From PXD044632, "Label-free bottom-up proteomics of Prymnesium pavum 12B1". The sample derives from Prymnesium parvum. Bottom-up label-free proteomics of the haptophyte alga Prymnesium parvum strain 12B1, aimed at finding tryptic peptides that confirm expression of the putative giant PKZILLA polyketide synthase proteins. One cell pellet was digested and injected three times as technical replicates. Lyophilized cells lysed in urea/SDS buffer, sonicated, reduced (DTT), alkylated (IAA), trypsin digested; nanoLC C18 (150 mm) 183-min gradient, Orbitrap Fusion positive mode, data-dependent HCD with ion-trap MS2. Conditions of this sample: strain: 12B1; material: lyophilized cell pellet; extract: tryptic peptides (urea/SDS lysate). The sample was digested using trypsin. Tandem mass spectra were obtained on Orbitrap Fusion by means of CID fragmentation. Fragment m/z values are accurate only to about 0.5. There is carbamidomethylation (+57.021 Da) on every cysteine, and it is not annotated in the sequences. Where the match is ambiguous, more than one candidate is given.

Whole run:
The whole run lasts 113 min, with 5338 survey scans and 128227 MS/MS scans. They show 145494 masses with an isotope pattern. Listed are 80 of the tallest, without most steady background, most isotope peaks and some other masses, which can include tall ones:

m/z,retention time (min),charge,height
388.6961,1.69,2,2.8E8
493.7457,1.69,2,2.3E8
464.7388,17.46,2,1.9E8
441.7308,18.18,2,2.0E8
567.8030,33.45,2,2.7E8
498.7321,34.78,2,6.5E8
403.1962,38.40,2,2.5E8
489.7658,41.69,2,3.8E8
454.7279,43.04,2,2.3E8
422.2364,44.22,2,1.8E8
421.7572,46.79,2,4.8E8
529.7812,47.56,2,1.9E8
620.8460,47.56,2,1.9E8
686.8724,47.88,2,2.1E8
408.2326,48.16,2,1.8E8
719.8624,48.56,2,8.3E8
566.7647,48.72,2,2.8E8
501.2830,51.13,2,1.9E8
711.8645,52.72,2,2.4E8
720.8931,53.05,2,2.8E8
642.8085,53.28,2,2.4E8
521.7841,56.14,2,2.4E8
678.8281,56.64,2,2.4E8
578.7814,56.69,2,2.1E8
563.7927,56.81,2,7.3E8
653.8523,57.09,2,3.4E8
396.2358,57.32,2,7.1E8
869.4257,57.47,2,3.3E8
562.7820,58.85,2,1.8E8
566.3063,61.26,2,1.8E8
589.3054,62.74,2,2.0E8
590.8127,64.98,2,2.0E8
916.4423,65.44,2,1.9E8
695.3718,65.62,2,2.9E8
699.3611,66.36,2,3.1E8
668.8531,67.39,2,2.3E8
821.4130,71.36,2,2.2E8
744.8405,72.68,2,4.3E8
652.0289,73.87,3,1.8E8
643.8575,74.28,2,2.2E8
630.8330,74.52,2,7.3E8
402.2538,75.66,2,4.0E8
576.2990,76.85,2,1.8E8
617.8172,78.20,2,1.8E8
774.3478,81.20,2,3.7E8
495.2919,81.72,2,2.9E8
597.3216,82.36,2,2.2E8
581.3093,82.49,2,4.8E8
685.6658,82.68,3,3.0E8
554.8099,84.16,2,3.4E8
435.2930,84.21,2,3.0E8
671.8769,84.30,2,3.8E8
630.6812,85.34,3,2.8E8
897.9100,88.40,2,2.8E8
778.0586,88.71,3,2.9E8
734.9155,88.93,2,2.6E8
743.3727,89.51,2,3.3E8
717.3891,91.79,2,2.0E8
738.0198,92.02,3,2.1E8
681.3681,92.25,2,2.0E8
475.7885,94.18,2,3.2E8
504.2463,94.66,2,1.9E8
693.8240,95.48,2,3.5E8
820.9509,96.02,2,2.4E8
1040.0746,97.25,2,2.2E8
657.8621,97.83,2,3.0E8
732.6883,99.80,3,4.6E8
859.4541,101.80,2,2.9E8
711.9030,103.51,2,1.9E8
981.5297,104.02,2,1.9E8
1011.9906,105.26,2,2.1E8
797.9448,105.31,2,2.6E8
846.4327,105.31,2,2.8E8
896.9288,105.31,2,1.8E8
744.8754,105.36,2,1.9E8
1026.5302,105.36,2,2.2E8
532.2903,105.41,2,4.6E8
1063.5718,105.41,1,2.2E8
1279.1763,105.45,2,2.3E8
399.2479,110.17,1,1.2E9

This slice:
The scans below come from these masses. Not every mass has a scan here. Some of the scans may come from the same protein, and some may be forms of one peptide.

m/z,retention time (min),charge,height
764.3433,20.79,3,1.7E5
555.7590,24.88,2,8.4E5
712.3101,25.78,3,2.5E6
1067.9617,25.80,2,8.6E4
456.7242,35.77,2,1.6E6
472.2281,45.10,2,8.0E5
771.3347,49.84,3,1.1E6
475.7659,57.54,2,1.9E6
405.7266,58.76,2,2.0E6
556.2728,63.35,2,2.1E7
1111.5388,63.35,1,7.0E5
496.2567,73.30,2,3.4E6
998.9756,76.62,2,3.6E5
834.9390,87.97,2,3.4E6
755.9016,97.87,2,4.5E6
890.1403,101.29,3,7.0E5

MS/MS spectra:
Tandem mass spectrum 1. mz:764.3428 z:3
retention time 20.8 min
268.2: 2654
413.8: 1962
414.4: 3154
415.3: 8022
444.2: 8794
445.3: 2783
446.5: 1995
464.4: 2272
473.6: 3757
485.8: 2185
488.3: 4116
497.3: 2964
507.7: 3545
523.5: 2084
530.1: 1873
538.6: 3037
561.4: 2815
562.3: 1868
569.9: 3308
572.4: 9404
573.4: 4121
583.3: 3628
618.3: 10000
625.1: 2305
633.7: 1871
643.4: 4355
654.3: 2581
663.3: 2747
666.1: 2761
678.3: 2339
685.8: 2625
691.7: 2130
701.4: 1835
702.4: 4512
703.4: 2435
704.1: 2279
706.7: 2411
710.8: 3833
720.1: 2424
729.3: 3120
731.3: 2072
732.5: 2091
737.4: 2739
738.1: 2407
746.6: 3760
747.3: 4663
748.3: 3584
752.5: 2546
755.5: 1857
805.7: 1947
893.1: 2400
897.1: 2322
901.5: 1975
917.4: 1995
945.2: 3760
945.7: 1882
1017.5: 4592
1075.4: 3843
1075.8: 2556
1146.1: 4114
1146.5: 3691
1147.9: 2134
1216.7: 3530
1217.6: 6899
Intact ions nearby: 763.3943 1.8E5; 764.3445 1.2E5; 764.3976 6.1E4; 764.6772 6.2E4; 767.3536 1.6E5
Fragment assignments:
444.2 y4
572.4 y5
643.4 y6
901.5 y8
1075.4 y10
538.6 y10^2
1146.5 y11
702.4 b6
945.2 b8
473.6 b8^2
917.4 y17^2 or a8
445.3 y4 isotope
703.4 b6 isotope
Ranking: {"REATEDNEAEASSEEAKPAEK": "confident, 99%"}

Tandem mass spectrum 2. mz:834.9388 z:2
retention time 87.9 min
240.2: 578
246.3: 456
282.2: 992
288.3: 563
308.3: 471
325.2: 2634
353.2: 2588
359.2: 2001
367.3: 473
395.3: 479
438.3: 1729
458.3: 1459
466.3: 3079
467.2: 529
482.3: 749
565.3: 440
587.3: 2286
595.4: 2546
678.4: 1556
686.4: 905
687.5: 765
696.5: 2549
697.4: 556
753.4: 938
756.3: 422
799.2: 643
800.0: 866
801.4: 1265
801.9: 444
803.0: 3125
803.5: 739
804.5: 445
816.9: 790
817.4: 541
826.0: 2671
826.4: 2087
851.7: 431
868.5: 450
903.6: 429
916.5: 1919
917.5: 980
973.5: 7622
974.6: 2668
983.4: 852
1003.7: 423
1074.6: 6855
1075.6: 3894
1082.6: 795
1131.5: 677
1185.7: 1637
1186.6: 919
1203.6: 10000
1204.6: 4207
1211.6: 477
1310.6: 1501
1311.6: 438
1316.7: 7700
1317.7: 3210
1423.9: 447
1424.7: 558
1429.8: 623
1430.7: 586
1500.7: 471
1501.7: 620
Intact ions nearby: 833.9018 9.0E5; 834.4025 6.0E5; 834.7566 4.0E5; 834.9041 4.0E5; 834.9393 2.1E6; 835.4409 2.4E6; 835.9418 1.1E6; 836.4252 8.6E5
Fragment assignments:
246.3 y2
359.2 y3
458.3 y4
587.3 y5
686.4 y6
801.4 y7
916.5 y8
973.5 y9
1074.6 y10
1203.6 y11
1316.7 y12
1429.8 y13
1500.7 y14
240.2 b3
353.2 b4
466.3 b5
595.4 b6
696.5 b7
753.4 b8
868.5 b9
983.4 b10
1082.6 b11
1211.6 b12
1310.6 b13
1423.9 b14
678.4 b7-H2O
325.2 a4
438.3 a5
826.0 precursor-H2O^2
467.2 b5 isotope
697.4 b7 isotope
917.5 y8 isotope
974.6 y9 isotope
1075.6 y10 isotope
1204.6 y11 isotope
1311.6 b13 isotope
1317.7 y12 isotope
1430.7 y13 isotope
Ranking: {"APAIIETGDDVEVLAR": "confident, 99%"}

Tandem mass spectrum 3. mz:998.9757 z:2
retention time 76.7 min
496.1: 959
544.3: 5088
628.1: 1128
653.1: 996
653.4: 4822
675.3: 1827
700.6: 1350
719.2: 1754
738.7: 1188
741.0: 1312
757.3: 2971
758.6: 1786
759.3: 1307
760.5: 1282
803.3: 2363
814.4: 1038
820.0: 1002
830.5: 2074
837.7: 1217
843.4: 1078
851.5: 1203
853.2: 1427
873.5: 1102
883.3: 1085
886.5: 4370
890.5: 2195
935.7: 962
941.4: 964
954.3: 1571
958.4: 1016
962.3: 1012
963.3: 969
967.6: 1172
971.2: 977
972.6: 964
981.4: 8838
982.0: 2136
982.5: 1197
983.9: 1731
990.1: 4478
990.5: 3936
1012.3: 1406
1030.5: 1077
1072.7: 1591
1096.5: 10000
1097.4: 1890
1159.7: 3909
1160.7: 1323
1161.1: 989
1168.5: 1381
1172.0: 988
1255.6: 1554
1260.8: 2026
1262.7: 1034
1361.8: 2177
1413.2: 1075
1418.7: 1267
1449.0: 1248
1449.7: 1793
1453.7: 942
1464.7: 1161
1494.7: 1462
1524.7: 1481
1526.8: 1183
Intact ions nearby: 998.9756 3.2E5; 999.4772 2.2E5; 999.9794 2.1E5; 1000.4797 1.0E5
Fragment assignments:
544.3 y5
700.6 y7
757.3 y8
886.5 y9
1072.7 y11
1159.7 y12
1260.8 y13
1361.8 y14
1012.3 b10
1453.7 b15
1524.7 b16
967.6 y10-H2O
719.2 b7-H2O
990.1 precursor-H2O^2
1160.7 y12 isotope
Ranking: {"QAADYSTTSSVEGGVANAIR": "confident, 99%"}

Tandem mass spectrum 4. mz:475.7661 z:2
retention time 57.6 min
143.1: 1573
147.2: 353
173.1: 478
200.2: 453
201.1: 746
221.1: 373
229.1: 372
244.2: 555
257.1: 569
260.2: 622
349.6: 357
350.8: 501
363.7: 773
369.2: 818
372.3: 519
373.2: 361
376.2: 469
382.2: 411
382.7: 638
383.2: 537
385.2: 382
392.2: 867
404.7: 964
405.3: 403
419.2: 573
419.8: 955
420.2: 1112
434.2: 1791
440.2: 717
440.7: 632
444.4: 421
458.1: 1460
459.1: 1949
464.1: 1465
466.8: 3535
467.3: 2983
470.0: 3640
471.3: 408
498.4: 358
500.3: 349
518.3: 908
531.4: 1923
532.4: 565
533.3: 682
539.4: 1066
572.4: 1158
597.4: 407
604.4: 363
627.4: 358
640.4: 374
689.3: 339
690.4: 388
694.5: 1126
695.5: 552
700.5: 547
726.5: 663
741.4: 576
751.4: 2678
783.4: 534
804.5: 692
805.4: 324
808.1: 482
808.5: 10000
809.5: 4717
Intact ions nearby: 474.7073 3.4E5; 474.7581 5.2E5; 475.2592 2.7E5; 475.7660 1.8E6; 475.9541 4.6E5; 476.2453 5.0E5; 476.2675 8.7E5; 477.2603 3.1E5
Fragment assignments:
147.2 y1
260.2 y2
444.4 y4
531.4 y5
694.5 y6
751.4 y7
808.5 y8
404.7 y8^2
143.1 b2
200.2 b3
257.1 b4
420.2 b5
804.5 b9
229.1 a4
392.2 a5
466.8 precursor-H2O^2
532.4 y5 isotope
695.5 y6 isotope
805.4 b9 isotope
809.5 y8 isotope
Ranking: {"AAGGYSALLK": "confident, 99%"}

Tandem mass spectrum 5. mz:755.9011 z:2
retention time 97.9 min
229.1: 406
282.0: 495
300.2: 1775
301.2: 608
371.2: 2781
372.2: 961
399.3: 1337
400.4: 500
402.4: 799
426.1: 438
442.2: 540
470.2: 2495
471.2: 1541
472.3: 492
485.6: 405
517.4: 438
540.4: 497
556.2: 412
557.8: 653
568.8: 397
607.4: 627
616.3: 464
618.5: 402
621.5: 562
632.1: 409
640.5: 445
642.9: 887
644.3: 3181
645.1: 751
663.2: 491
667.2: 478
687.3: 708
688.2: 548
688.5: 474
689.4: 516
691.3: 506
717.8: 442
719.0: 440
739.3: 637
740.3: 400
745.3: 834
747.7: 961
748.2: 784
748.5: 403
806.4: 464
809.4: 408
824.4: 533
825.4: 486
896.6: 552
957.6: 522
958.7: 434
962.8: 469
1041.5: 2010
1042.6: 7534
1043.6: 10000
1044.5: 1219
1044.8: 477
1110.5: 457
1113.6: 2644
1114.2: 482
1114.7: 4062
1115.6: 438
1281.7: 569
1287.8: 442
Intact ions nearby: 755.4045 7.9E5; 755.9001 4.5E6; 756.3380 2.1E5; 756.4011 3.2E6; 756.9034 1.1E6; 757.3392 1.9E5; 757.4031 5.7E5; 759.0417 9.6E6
Fragment assignments:
402.4 y4
517.4 y5
616.3 y6
687.3 y7
1041.5 y10
229.1 b2
300.2 b3
399.3 b4
470.2 b5
824.4 b8
282.0 b3-H2O
806.4 b8-H2O
371.2 a4
442.2 a5
400.4 b4 isotope
Ranking: {"VEAVAPWAAVDGLGR": "confident, 99%"}

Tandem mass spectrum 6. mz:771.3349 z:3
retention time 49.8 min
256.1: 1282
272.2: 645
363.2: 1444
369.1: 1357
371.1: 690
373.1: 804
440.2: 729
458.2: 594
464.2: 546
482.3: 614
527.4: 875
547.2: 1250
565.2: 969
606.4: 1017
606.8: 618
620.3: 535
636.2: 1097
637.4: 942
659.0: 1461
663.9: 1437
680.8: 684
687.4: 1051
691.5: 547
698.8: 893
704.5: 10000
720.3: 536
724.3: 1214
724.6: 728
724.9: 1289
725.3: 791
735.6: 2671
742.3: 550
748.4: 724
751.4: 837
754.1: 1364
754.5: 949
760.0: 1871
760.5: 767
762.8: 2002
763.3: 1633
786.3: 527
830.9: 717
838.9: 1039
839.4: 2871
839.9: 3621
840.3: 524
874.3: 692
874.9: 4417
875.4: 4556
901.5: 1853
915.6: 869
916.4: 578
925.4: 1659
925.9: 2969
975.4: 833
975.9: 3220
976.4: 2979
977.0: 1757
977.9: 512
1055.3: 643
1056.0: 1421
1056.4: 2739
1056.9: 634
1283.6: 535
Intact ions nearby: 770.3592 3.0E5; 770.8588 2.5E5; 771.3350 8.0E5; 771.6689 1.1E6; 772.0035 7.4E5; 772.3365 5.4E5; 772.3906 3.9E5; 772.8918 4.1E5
Fragment assignments:
720.3 y6
482.3 y8^2
680.8 y12^2
724.3 y13^2
838.9 y15^2
874.9 y16^2
975.9 y18^2
1056.0 y19^2
363.2 b3
464.2 b4
565.2 b5
636.2 b6
976.4 b18^2
272.2 y2-H2O
458.2 y4-H2O
547.2 b5-H2O
Ranking: {"AMCTTANDSPQTASRPFDADR": "fairly confident, 90%"}

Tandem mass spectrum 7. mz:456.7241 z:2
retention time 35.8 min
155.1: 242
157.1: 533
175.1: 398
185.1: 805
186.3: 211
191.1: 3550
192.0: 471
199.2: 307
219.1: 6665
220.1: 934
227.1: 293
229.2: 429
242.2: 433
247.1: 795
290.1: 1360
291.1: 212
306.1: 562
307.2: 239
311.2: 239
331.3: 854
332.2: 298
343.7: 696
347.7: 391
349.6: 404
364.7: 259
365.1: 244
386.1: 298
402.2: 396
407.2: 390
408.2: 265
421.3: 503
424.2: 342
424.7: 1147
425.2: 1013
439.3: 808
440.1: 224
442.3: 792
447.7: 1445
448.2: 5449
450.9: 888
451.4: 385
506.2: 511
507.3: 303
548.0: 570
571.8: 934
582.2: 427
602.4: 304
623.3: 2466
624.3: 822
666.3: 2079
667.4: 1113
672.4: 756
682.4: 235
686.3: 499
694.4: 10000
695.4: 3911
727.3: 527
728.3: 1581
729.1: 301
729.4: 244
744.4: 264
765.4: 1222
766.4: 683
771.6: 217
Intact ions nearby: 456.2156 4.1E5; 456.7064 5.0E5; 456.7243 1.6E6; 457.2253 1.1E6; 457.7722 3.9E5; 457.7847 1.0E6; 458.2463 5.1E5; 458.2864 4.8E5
Fragment assignments:
331.3 y3
623.3 y5
694.4 y6
765.4 y7
219.1 b2
290.1 b3
582.2 b5
766.4 b7
442.3 y4-H2O
191.1 a2
447.7 precursor-H2O^2
624.3 y5 isotope
695.4 y6 isotope
Ranking: {"FAAYEPSK": "confident, 99%"}

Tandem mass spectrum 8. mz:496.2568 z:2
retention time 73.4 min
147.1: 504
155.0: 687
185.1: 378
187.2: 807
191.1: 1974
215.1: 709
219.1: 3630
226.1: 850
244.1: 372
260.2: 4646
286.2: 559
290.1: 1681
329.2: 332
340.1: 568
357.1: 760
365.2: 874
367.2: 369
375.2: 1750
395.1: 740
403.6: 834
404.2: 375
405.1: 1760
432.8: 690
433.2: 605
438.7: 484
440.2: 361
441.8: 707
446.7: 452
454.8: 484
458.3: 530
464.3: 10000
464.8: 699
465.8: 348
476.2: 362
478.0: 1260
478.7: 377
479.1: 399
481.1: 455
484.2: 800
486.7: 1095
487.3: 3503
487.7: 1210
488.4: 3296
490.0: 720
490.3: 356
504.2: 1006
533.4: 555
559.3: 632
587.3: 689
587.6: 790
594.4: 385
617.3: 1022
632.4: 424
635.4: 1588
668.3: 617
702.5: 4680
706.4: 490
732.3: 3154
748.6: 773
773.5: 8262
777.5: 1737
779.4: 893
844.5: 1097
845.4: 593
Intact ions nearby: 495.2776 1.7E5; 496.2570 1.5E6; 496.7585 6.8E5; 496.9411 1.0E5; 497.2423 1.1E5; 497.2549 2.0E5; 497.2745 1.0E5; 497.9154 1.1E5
Fragment assignments:
147.1 y1
260.2 y2
375.2 y3
488.4 y4
702.5 y6
773.5 y7
844.5 y8
219.1 b2
290.1 b3
405.1 b4
504.2 b5
617.3 b6
732.3 b7
845.4 b8
357.1 y3-H2O
191.1 a2
476.2 a5
487.3 precursor-H2O^2
Ranking: {"M(+15.99)AADVLDLK": "confident, 99%"}

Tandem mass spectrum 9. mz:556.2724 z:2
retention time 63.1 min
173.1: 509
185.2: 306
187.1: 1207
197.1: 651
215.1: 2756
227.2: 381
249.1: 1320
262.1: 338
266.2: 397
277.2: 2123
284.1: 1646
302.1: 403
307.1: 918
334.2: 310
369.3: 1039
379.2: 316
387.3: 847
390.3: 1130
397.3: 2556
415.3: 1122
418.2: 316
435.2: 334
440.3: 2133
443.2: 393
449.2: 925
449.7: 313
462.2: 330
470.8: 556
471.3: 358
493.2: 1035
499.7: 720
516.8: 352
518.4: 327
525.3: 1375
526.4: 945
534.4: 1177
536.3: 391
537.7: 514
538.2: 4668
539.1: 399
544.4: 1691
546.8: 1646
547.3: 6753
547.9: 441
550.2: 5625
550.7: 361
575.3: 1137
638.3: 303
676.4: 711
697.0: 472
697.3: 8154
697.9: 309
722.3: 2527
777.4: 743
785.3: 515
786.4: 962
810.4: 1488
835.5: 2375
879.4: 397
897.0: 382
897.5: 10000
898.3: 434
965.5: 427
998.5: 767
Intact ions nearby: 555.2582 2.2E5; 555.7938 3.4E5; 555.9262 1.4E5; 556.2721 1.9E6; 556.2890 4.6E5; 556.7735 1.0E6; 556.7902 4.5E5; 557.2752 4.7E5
Fragment assignments:
307.1 y2
493.2 y4
550.2 y5
697.3 y6
810.4 y7
897.5 y8
449.2 y8^2
998.5 y9
215.1 b2
302.1 b3
415.3 b4
676.4 b7
965.5 b9
418.2 y3-H2O
879.4 y8-H2O
440.3 y8-H2O^2
197.1 b2-H2O
284.1 b3-H2O
397.3 b4-H2O
544.4 b5-H2O
187.1 a2
387.3 a4
777.4 a8
547.3 precursor-H2O^2
898.3 y8 isotope
Ranking: {"LTSIFGGECK": "confident, 99%"}

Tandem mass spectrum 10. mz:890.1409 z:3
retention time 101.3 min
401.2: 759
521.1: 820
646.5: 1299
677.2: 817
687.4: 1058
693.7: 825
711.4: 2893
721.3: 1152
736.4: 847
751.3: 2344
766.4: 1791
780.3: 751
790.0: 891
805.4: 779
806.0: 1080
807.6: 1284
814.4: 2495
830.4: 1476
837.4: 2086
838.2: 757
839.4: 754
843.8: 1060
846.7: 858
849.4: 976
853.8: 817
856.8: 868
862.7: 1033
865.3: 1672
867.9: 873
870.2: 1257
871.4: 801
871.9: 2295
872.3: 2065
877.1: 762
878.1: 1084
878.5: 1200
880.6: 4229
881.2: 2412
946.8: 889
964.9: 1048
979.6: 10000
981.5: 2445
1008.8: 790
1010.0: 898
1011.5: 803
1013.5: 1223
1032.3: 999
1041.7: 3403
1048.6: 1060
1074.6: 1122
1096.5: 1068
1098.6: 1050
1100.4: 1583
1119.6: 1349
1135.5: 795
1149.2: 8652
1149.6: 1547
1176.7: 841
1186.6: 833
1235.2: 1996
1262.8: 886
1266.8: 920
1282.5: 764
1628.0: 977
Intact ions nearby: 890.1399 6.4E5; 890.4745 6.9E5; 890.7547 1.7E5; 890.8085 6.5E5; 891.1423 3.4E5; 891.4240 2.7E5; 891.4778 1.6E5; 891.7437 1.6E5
Relative to scan 5, this peptide measures about 1157.61 Da heavier. Recurring here: scan 5's y7 and y10. Moved by the same mass: that scan's b5 to 1628.0 (b16 here).
Fragment assignments:
687.4 y7
1041.7 y10
1282.5 y13
979.6 y19^2
1149.2 y22^2
1235.2 y24^2
711.4 b7
693.7 b13^2
1628.0 b16
814.4 b16^2
805.4 b16-H2O^2
Ranking: {"AQTAPLEPPPRVEAVAPWAAVDGLGR": "fairly confident, 90%"}

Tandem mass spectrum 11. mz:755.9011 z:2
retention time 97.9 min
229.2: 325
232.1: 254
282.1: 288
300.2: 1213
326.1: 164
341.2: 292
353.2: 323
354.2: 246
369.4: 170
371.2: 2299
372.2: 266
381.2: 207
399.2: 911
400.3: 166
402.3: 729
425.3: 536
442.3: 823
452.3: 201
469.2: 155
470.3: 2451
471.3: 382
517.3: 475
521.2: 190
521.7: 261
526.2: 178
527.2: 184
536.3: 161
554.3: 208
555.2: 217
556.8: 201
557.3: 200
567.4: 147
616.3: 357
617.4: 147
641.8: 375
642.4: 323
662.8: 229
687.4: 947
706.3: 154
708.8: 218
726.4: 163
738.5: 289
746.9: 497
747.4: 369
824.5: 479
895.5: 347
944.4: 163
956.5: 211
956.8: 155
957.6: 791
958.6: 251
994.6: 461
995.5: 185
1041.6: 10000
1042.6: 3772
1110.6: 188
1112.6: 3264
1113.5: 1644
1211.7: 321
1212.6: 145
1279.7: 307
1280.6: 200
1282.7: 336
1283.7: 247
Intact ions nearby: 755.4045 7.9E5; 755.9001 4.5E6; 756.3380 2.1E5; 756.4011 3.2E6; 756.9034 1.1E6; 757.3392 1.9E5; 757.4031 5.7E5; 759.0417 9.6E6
The same precursor as scan 5 and at about the same time. Shared peaks include scan 5's b4, b5, b8, y4, y5, y6, y7 and y10.
Fragment assignments:
232.1 y2
402.3 y4
517.3 y5
616.3 y6
687.4 y7
1041.6 y10
1112.6 y11
556.8 y11^2
1211.7 y12
1282.7 y13
641.8 y13^2
229.2 b2
300.2 b3
399.2 b4
470.3 b5
567.4 b6
824.5 b8
895.5 b9
994.6 b10
1279.7 b13
282.1 b3-H2O
381.2 b4-H2O
452.3 b5-H2O
371.2 a4
442.3 a5
746.9 precursor-H2O^2
400.3 b4 isotope
471.3 b5 isotope
617.4 y6 isotope
995.5 b10 isotope
1042.6 y10 isotope
1113.5 y11 isotope
1212.6 y12 isotope
1280.6 b13 isotope
1283.7 y13 isotope
Ranking: {"VEAVAPWAAVDGLGR": "confident, 99%"}

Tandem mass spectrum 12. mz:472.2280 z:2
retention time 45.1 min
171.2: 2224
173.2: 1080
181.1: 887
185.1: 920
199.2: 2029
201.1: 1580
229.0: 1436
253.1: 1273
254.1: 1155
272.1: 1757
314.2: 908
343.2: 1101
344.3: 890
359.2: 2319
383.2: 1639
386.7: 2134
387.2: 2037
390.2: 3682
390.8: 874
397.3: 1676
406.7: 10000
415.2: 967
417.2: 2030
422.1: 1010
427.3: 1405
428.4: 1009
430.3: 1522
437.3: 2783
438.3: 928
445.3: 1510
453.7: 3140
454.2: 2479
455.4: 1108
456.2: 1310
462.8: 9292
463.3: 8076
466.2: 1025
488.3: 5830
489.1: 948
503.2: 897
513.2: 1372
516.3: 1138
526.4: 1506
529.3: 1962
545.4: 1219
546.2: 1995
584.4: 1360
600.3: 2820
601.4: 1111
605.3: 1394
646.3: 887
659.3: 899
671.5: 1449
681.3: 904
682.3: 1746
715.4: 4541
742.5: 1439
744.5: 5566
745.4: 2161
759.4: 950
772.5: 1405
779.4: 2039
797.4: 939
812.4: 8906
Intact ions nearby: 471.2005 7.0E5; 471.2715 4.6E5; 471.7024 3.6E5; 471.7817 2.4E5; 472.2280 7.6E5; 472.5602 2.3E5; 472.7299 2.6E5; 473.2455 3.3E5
Fragment assignments:
529.3 y5
600.3 y6
715.4 y7
812.4 y8
406.7 y8^2
229.0 b2
415.2 b4
682.3 b7
797.4 b8
779.4 b8-H2O
201.1 a2
462.8 precursor-H2O^2
601.4 y6 isotope
Ranking: {"MPDAPGLDK": "confident, 99%"}

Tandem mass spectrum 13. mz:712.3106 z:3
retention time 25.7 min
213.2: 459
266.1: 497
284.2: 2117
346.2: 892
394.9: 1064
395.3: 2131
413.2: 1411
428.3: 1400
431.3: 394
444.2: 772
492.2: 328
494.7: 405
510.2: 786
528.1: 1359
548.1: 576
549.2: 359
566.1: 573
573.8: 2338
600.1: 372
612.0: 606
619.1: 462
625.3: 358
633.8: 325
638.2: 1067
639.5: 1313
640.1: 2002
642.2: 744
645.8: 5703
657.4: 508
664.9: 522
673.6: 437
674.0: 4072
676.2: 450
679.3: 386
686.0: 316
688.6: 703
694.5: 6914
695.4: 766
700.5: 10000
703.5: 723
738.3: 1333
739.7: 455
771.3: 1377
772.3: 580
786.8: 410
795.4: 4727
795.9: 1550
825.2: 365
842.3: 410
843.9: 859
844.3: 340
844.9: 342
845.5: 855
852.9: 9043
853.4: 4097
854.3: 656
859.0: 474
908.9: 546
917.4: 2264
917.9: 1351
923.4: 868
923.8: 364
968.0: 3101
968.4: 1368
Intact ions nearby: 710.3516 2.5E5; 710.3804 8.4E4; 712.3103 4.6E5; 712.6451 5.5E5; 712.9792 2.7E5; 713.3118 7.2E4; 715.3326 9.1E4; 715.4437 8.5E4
Fragment assignments:
444.2 y4
573.8 y11^2
638.2 y12^2
674.0 y13^2
738.3 y14^2
795.4 y15^2
852.9 y16^2
917.4 y17^2
968.0 y18^2
645.8 y18^3
431.3 b4
395.3 b7^2
843.9 y16-H2O^2
284.2 b3-H2O
413.2 b4-H2O
528.1 b5-H2O
642.2 b6-H2O
771.3 b7-H2O
842.3 b8-H2O
Ranking: {"EATEDNEAEASSEEAKPAEK": "confident, 99%"}

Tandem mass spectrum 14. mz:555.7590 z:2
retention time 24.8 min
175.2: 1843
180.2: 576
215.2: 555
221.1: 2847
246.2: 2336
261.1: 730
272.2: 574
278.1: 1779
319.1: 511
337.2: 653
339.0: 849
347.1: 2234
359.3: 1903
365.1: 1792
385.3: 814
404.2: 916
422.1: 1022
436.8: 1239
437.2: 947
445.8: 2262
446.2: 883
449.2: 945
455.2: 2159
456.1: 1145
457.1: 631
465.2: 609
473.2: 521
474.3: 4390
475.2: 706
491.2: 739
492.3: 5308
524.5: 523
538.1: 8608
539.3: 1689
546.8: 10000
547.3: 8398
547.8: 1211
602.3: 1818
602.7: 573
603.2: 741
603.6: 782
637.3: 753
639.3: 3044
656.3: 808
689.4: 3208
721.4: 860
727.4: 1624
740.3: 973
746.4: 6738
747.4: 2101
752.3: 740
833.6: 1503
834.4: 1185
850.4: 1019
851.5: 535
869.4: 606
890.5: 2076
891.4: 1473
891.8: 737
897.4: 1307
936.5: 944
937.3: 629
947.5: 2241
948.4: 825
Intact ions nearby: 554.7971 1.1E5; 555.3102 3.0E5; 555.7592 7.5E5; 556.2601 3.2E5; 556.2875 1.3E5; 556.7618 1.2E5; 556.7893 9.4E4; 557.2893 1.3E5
Fragment assignments:
175.2 y1
246.2 y2
359.3 y3
474.3 y4
602.3 y5
689.4 y6
746.4 y7
833.6 y8
890.5 y9
445.8 y9^2
947.5 y10
221.1 b2
278.1 b3
365.1 b4
422.1 b5
637.3 b7
752.3 b8
936.5 b10
465.2 y10-H2O^2
261.1 b3-NH3
347.1 b4-H2O
404.2 b5-H2O
491.2 b6-H2O
337.2 a4
546.8 precursor-H2O^2
475.2 y4 isotope
747.4 y7 isotope
891.4 y9 isotope
948.4 y10 isotope
Ranking: {"YGGSGSQDLAR": "confident, 99%"}

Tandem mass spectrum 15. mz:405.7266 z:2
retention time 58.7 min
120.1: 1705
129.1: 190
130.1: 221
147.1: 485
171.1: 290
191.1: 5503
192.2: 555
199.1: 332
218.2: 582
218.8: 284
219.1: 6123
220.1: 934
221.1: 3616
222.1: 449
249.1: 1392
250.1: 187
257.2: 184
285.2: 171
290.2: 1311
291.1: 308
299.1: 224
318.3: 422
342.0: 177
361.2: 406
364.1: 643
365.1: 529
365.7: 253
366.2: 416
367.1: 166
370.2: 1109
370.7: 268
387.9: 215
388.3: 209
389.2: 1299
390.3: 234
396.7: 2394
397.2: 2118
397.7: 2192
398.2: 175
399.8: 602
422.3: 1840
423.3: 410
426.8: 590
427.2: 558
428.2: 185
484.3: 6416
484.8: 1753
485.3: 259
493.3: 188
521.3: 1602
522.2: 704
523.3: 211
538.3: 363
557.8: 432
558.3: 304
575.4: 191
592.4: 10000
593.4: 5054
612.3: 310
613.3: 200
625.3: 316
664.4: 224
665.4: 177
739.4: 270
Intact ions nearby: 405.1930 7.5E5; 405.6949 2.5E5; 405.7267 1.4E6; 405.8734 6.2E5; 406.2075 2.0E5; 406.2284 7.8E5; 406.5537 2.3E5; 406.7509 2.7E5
Fragment assignments:
147.1 y1
422.3 y3
521.3 y4
592.4 y5
739.4 y6
370.2 y6^2
219.1 b2
290.2 b3
389.2 b4
664.4 b6
130.1 y1-NH3
191.1 a2
396.7 precursor-H2O^2
120.1 Imm-F
390.3 b4 isotope
423.3 y3 isotope
522.2 y4 isotope
593.4 y5 isotope
Ranking: {"AFAVFQK": "confident, 98%"}

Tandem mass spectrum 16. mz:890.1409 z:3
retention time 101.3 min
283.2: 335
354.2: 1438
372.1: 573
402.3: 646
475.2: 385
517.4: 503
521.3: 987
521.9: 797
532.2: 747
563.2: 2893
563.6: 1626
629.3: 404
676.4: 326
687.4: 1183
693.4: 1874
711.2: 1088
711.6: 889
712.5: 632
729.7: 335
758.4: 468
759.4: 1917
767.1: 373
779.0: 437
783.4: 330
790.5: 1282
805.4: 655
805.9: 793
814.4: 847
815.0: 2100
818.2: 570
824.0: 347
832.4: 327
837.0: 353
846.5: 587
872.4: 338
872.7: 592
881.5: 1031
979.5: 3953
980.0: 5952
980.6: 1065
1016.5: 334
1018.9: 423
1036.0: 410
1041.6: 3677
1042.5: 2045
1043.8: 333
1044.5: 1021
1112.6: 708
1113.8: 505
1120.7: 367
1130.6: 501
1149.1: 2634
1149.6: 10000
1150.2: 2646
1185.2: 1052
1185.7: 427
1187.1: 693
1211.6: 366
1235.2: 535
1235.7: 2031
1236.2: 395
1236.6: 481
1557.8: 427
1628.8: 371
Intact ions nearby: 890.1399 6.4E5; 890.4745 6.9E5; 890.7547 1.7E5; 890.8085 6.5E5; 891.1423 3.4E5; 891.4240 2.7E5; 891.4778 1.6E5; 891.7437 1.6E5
Same precursor as scan 10 and at about the same time. The peaks in common include that scan's b7, b16^2, y7, y10, y19^2, y22^2 and y24^2.
Fragment assignments:
402.3 y4
517.4 y5
687.4 y7
758.4 y8
1041.6 y10
521.3 y10^2
1112.6 y11
1211.6 y12
979.5 y19^2
1044.5 y20^2
1149.1 y22^2
1235.2 y24^2
824.0 y24^3
372.1 b4
711.2 b7
629.3 b12^2
729.7 b14^2
779.0 b15^2
814.4 b16^2
283.2 b3-H2O
354.2 b4-H2O
693.4 b7-H2O
805.4 b16-H2O^2
1130.6 a11
790.5 b8-H2O or y23^3
1042.5 y10 isotope
1113.8 y11 isotope
Ranking: {"AQTAPLEPPPRVEAVAPWAAVDGLGR": "fairly confident, 90%"}

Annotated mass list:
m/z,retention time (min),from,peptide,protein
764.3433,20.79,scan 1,REATEDNEAEASSEEAKPAEK,Membrane insertase YidC/Oxa/ALB C-terminal domain-containing protein (A0AB34IZI5)
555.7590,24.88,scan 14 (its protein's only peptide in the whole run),YGGSGSQDLAR,BAAT/Acyl-CoA thioester hydrolase C-terminal domain-containing protein (A0AB34JVT1) (rests on one peptide)
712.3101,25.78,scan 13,EATEDNEAEASSEEAKPAEK,Membrane insertase YidC/Oxa/ALB C-terminal domain-containing protein (A0AB34IZI5)
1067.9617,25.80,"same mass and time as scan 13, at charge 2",EATEDNEAEASSEEAKPAEK,Membrane insertase YidC/Oxa/ALB C-terminal domain-containing protein (A0AB34IZI5)
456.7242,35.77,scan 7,FAAYEPSK,PS II complex 12 kDa extrinsic protein (A0AB34J7H6)
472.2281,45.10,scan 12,MPDAPGLDK,PS II complex 12 kDa extrinsic protein (A0AB34J7H6)
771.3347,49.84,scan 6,AMCTTANDSPQTASRPFDADR,3-oxoacyl-[acyl-carrier-protein] synthase (A0AB34JAJ5)
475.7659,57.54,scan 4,AAGGYSALLK,PS II complex 12 kDa extrinsic protein (A0AB34J7H6)
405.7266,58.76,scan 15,AFAVFQK,pyridoxal 5'-phosphate synthase (glutamine hydrolyzing) (A0AB34J3V0)
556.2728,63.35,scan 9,LTSIFGGECK,PRK
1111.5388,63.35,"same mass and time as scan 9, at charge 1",LTSIFGGECK,PRK
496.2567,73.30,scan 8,M(+15.99)AADVLDLK,PRK
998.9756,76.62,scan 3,QAADYSTTSSVEGGVANAIR,Uncharacterized protein (A0AB34K695)
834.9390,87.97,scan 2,APAIIETGDDVEVLAR,pyridoxal 5'-phosphate synthase (glutamine hydrolyzing) (A0AB34J3V0)
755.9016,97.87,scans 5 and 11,VEAVAPWAAVDGLGR,pyridoxal 5'-phosphate synthase (glutamine hydrolyzing) (A0AB34J3V0)
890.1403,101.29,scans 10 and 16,AQTAPLEPPPRVEAVAPWAAVDGLGR,pyridoxal 5'-phosphate synthase (glutamine hydrolyzing) (A0AB34J3V0)

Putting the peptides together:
- Scans 1 and 13: 2 peptides of Membrane insertase YidC/Oxa/ALB C-terminal domain-containing protein (AB1Y20_006672, A0AB34IZI5). These scans cover residues 363-383 of its 387 residues.
- Scans 2, 5, 10, 11, 15 and 16: 4 peptides of pyridoxal 5'-phosphate synthase (glutamine hydrolyzing) (AB1Y20_006409, A0AB34J3V0). These scans cover residues 184-199, 246-271 and 279-285 of its 572 residues.
- Scans 4, 7 and 12: 3 peptides of PS II complex 12 kDa extrinsic protein (AB1Y20_003773, A0AB34J7H6). These scans cover residues 50-57 and 115-133 of its 159 residues.
- Scans 8 and 9: 2 peptides of Phosphoribulokinase, chloroplastic (PRK, Q24LS8). These scans cover residues 56-65 and 120-128 of its 373 residues.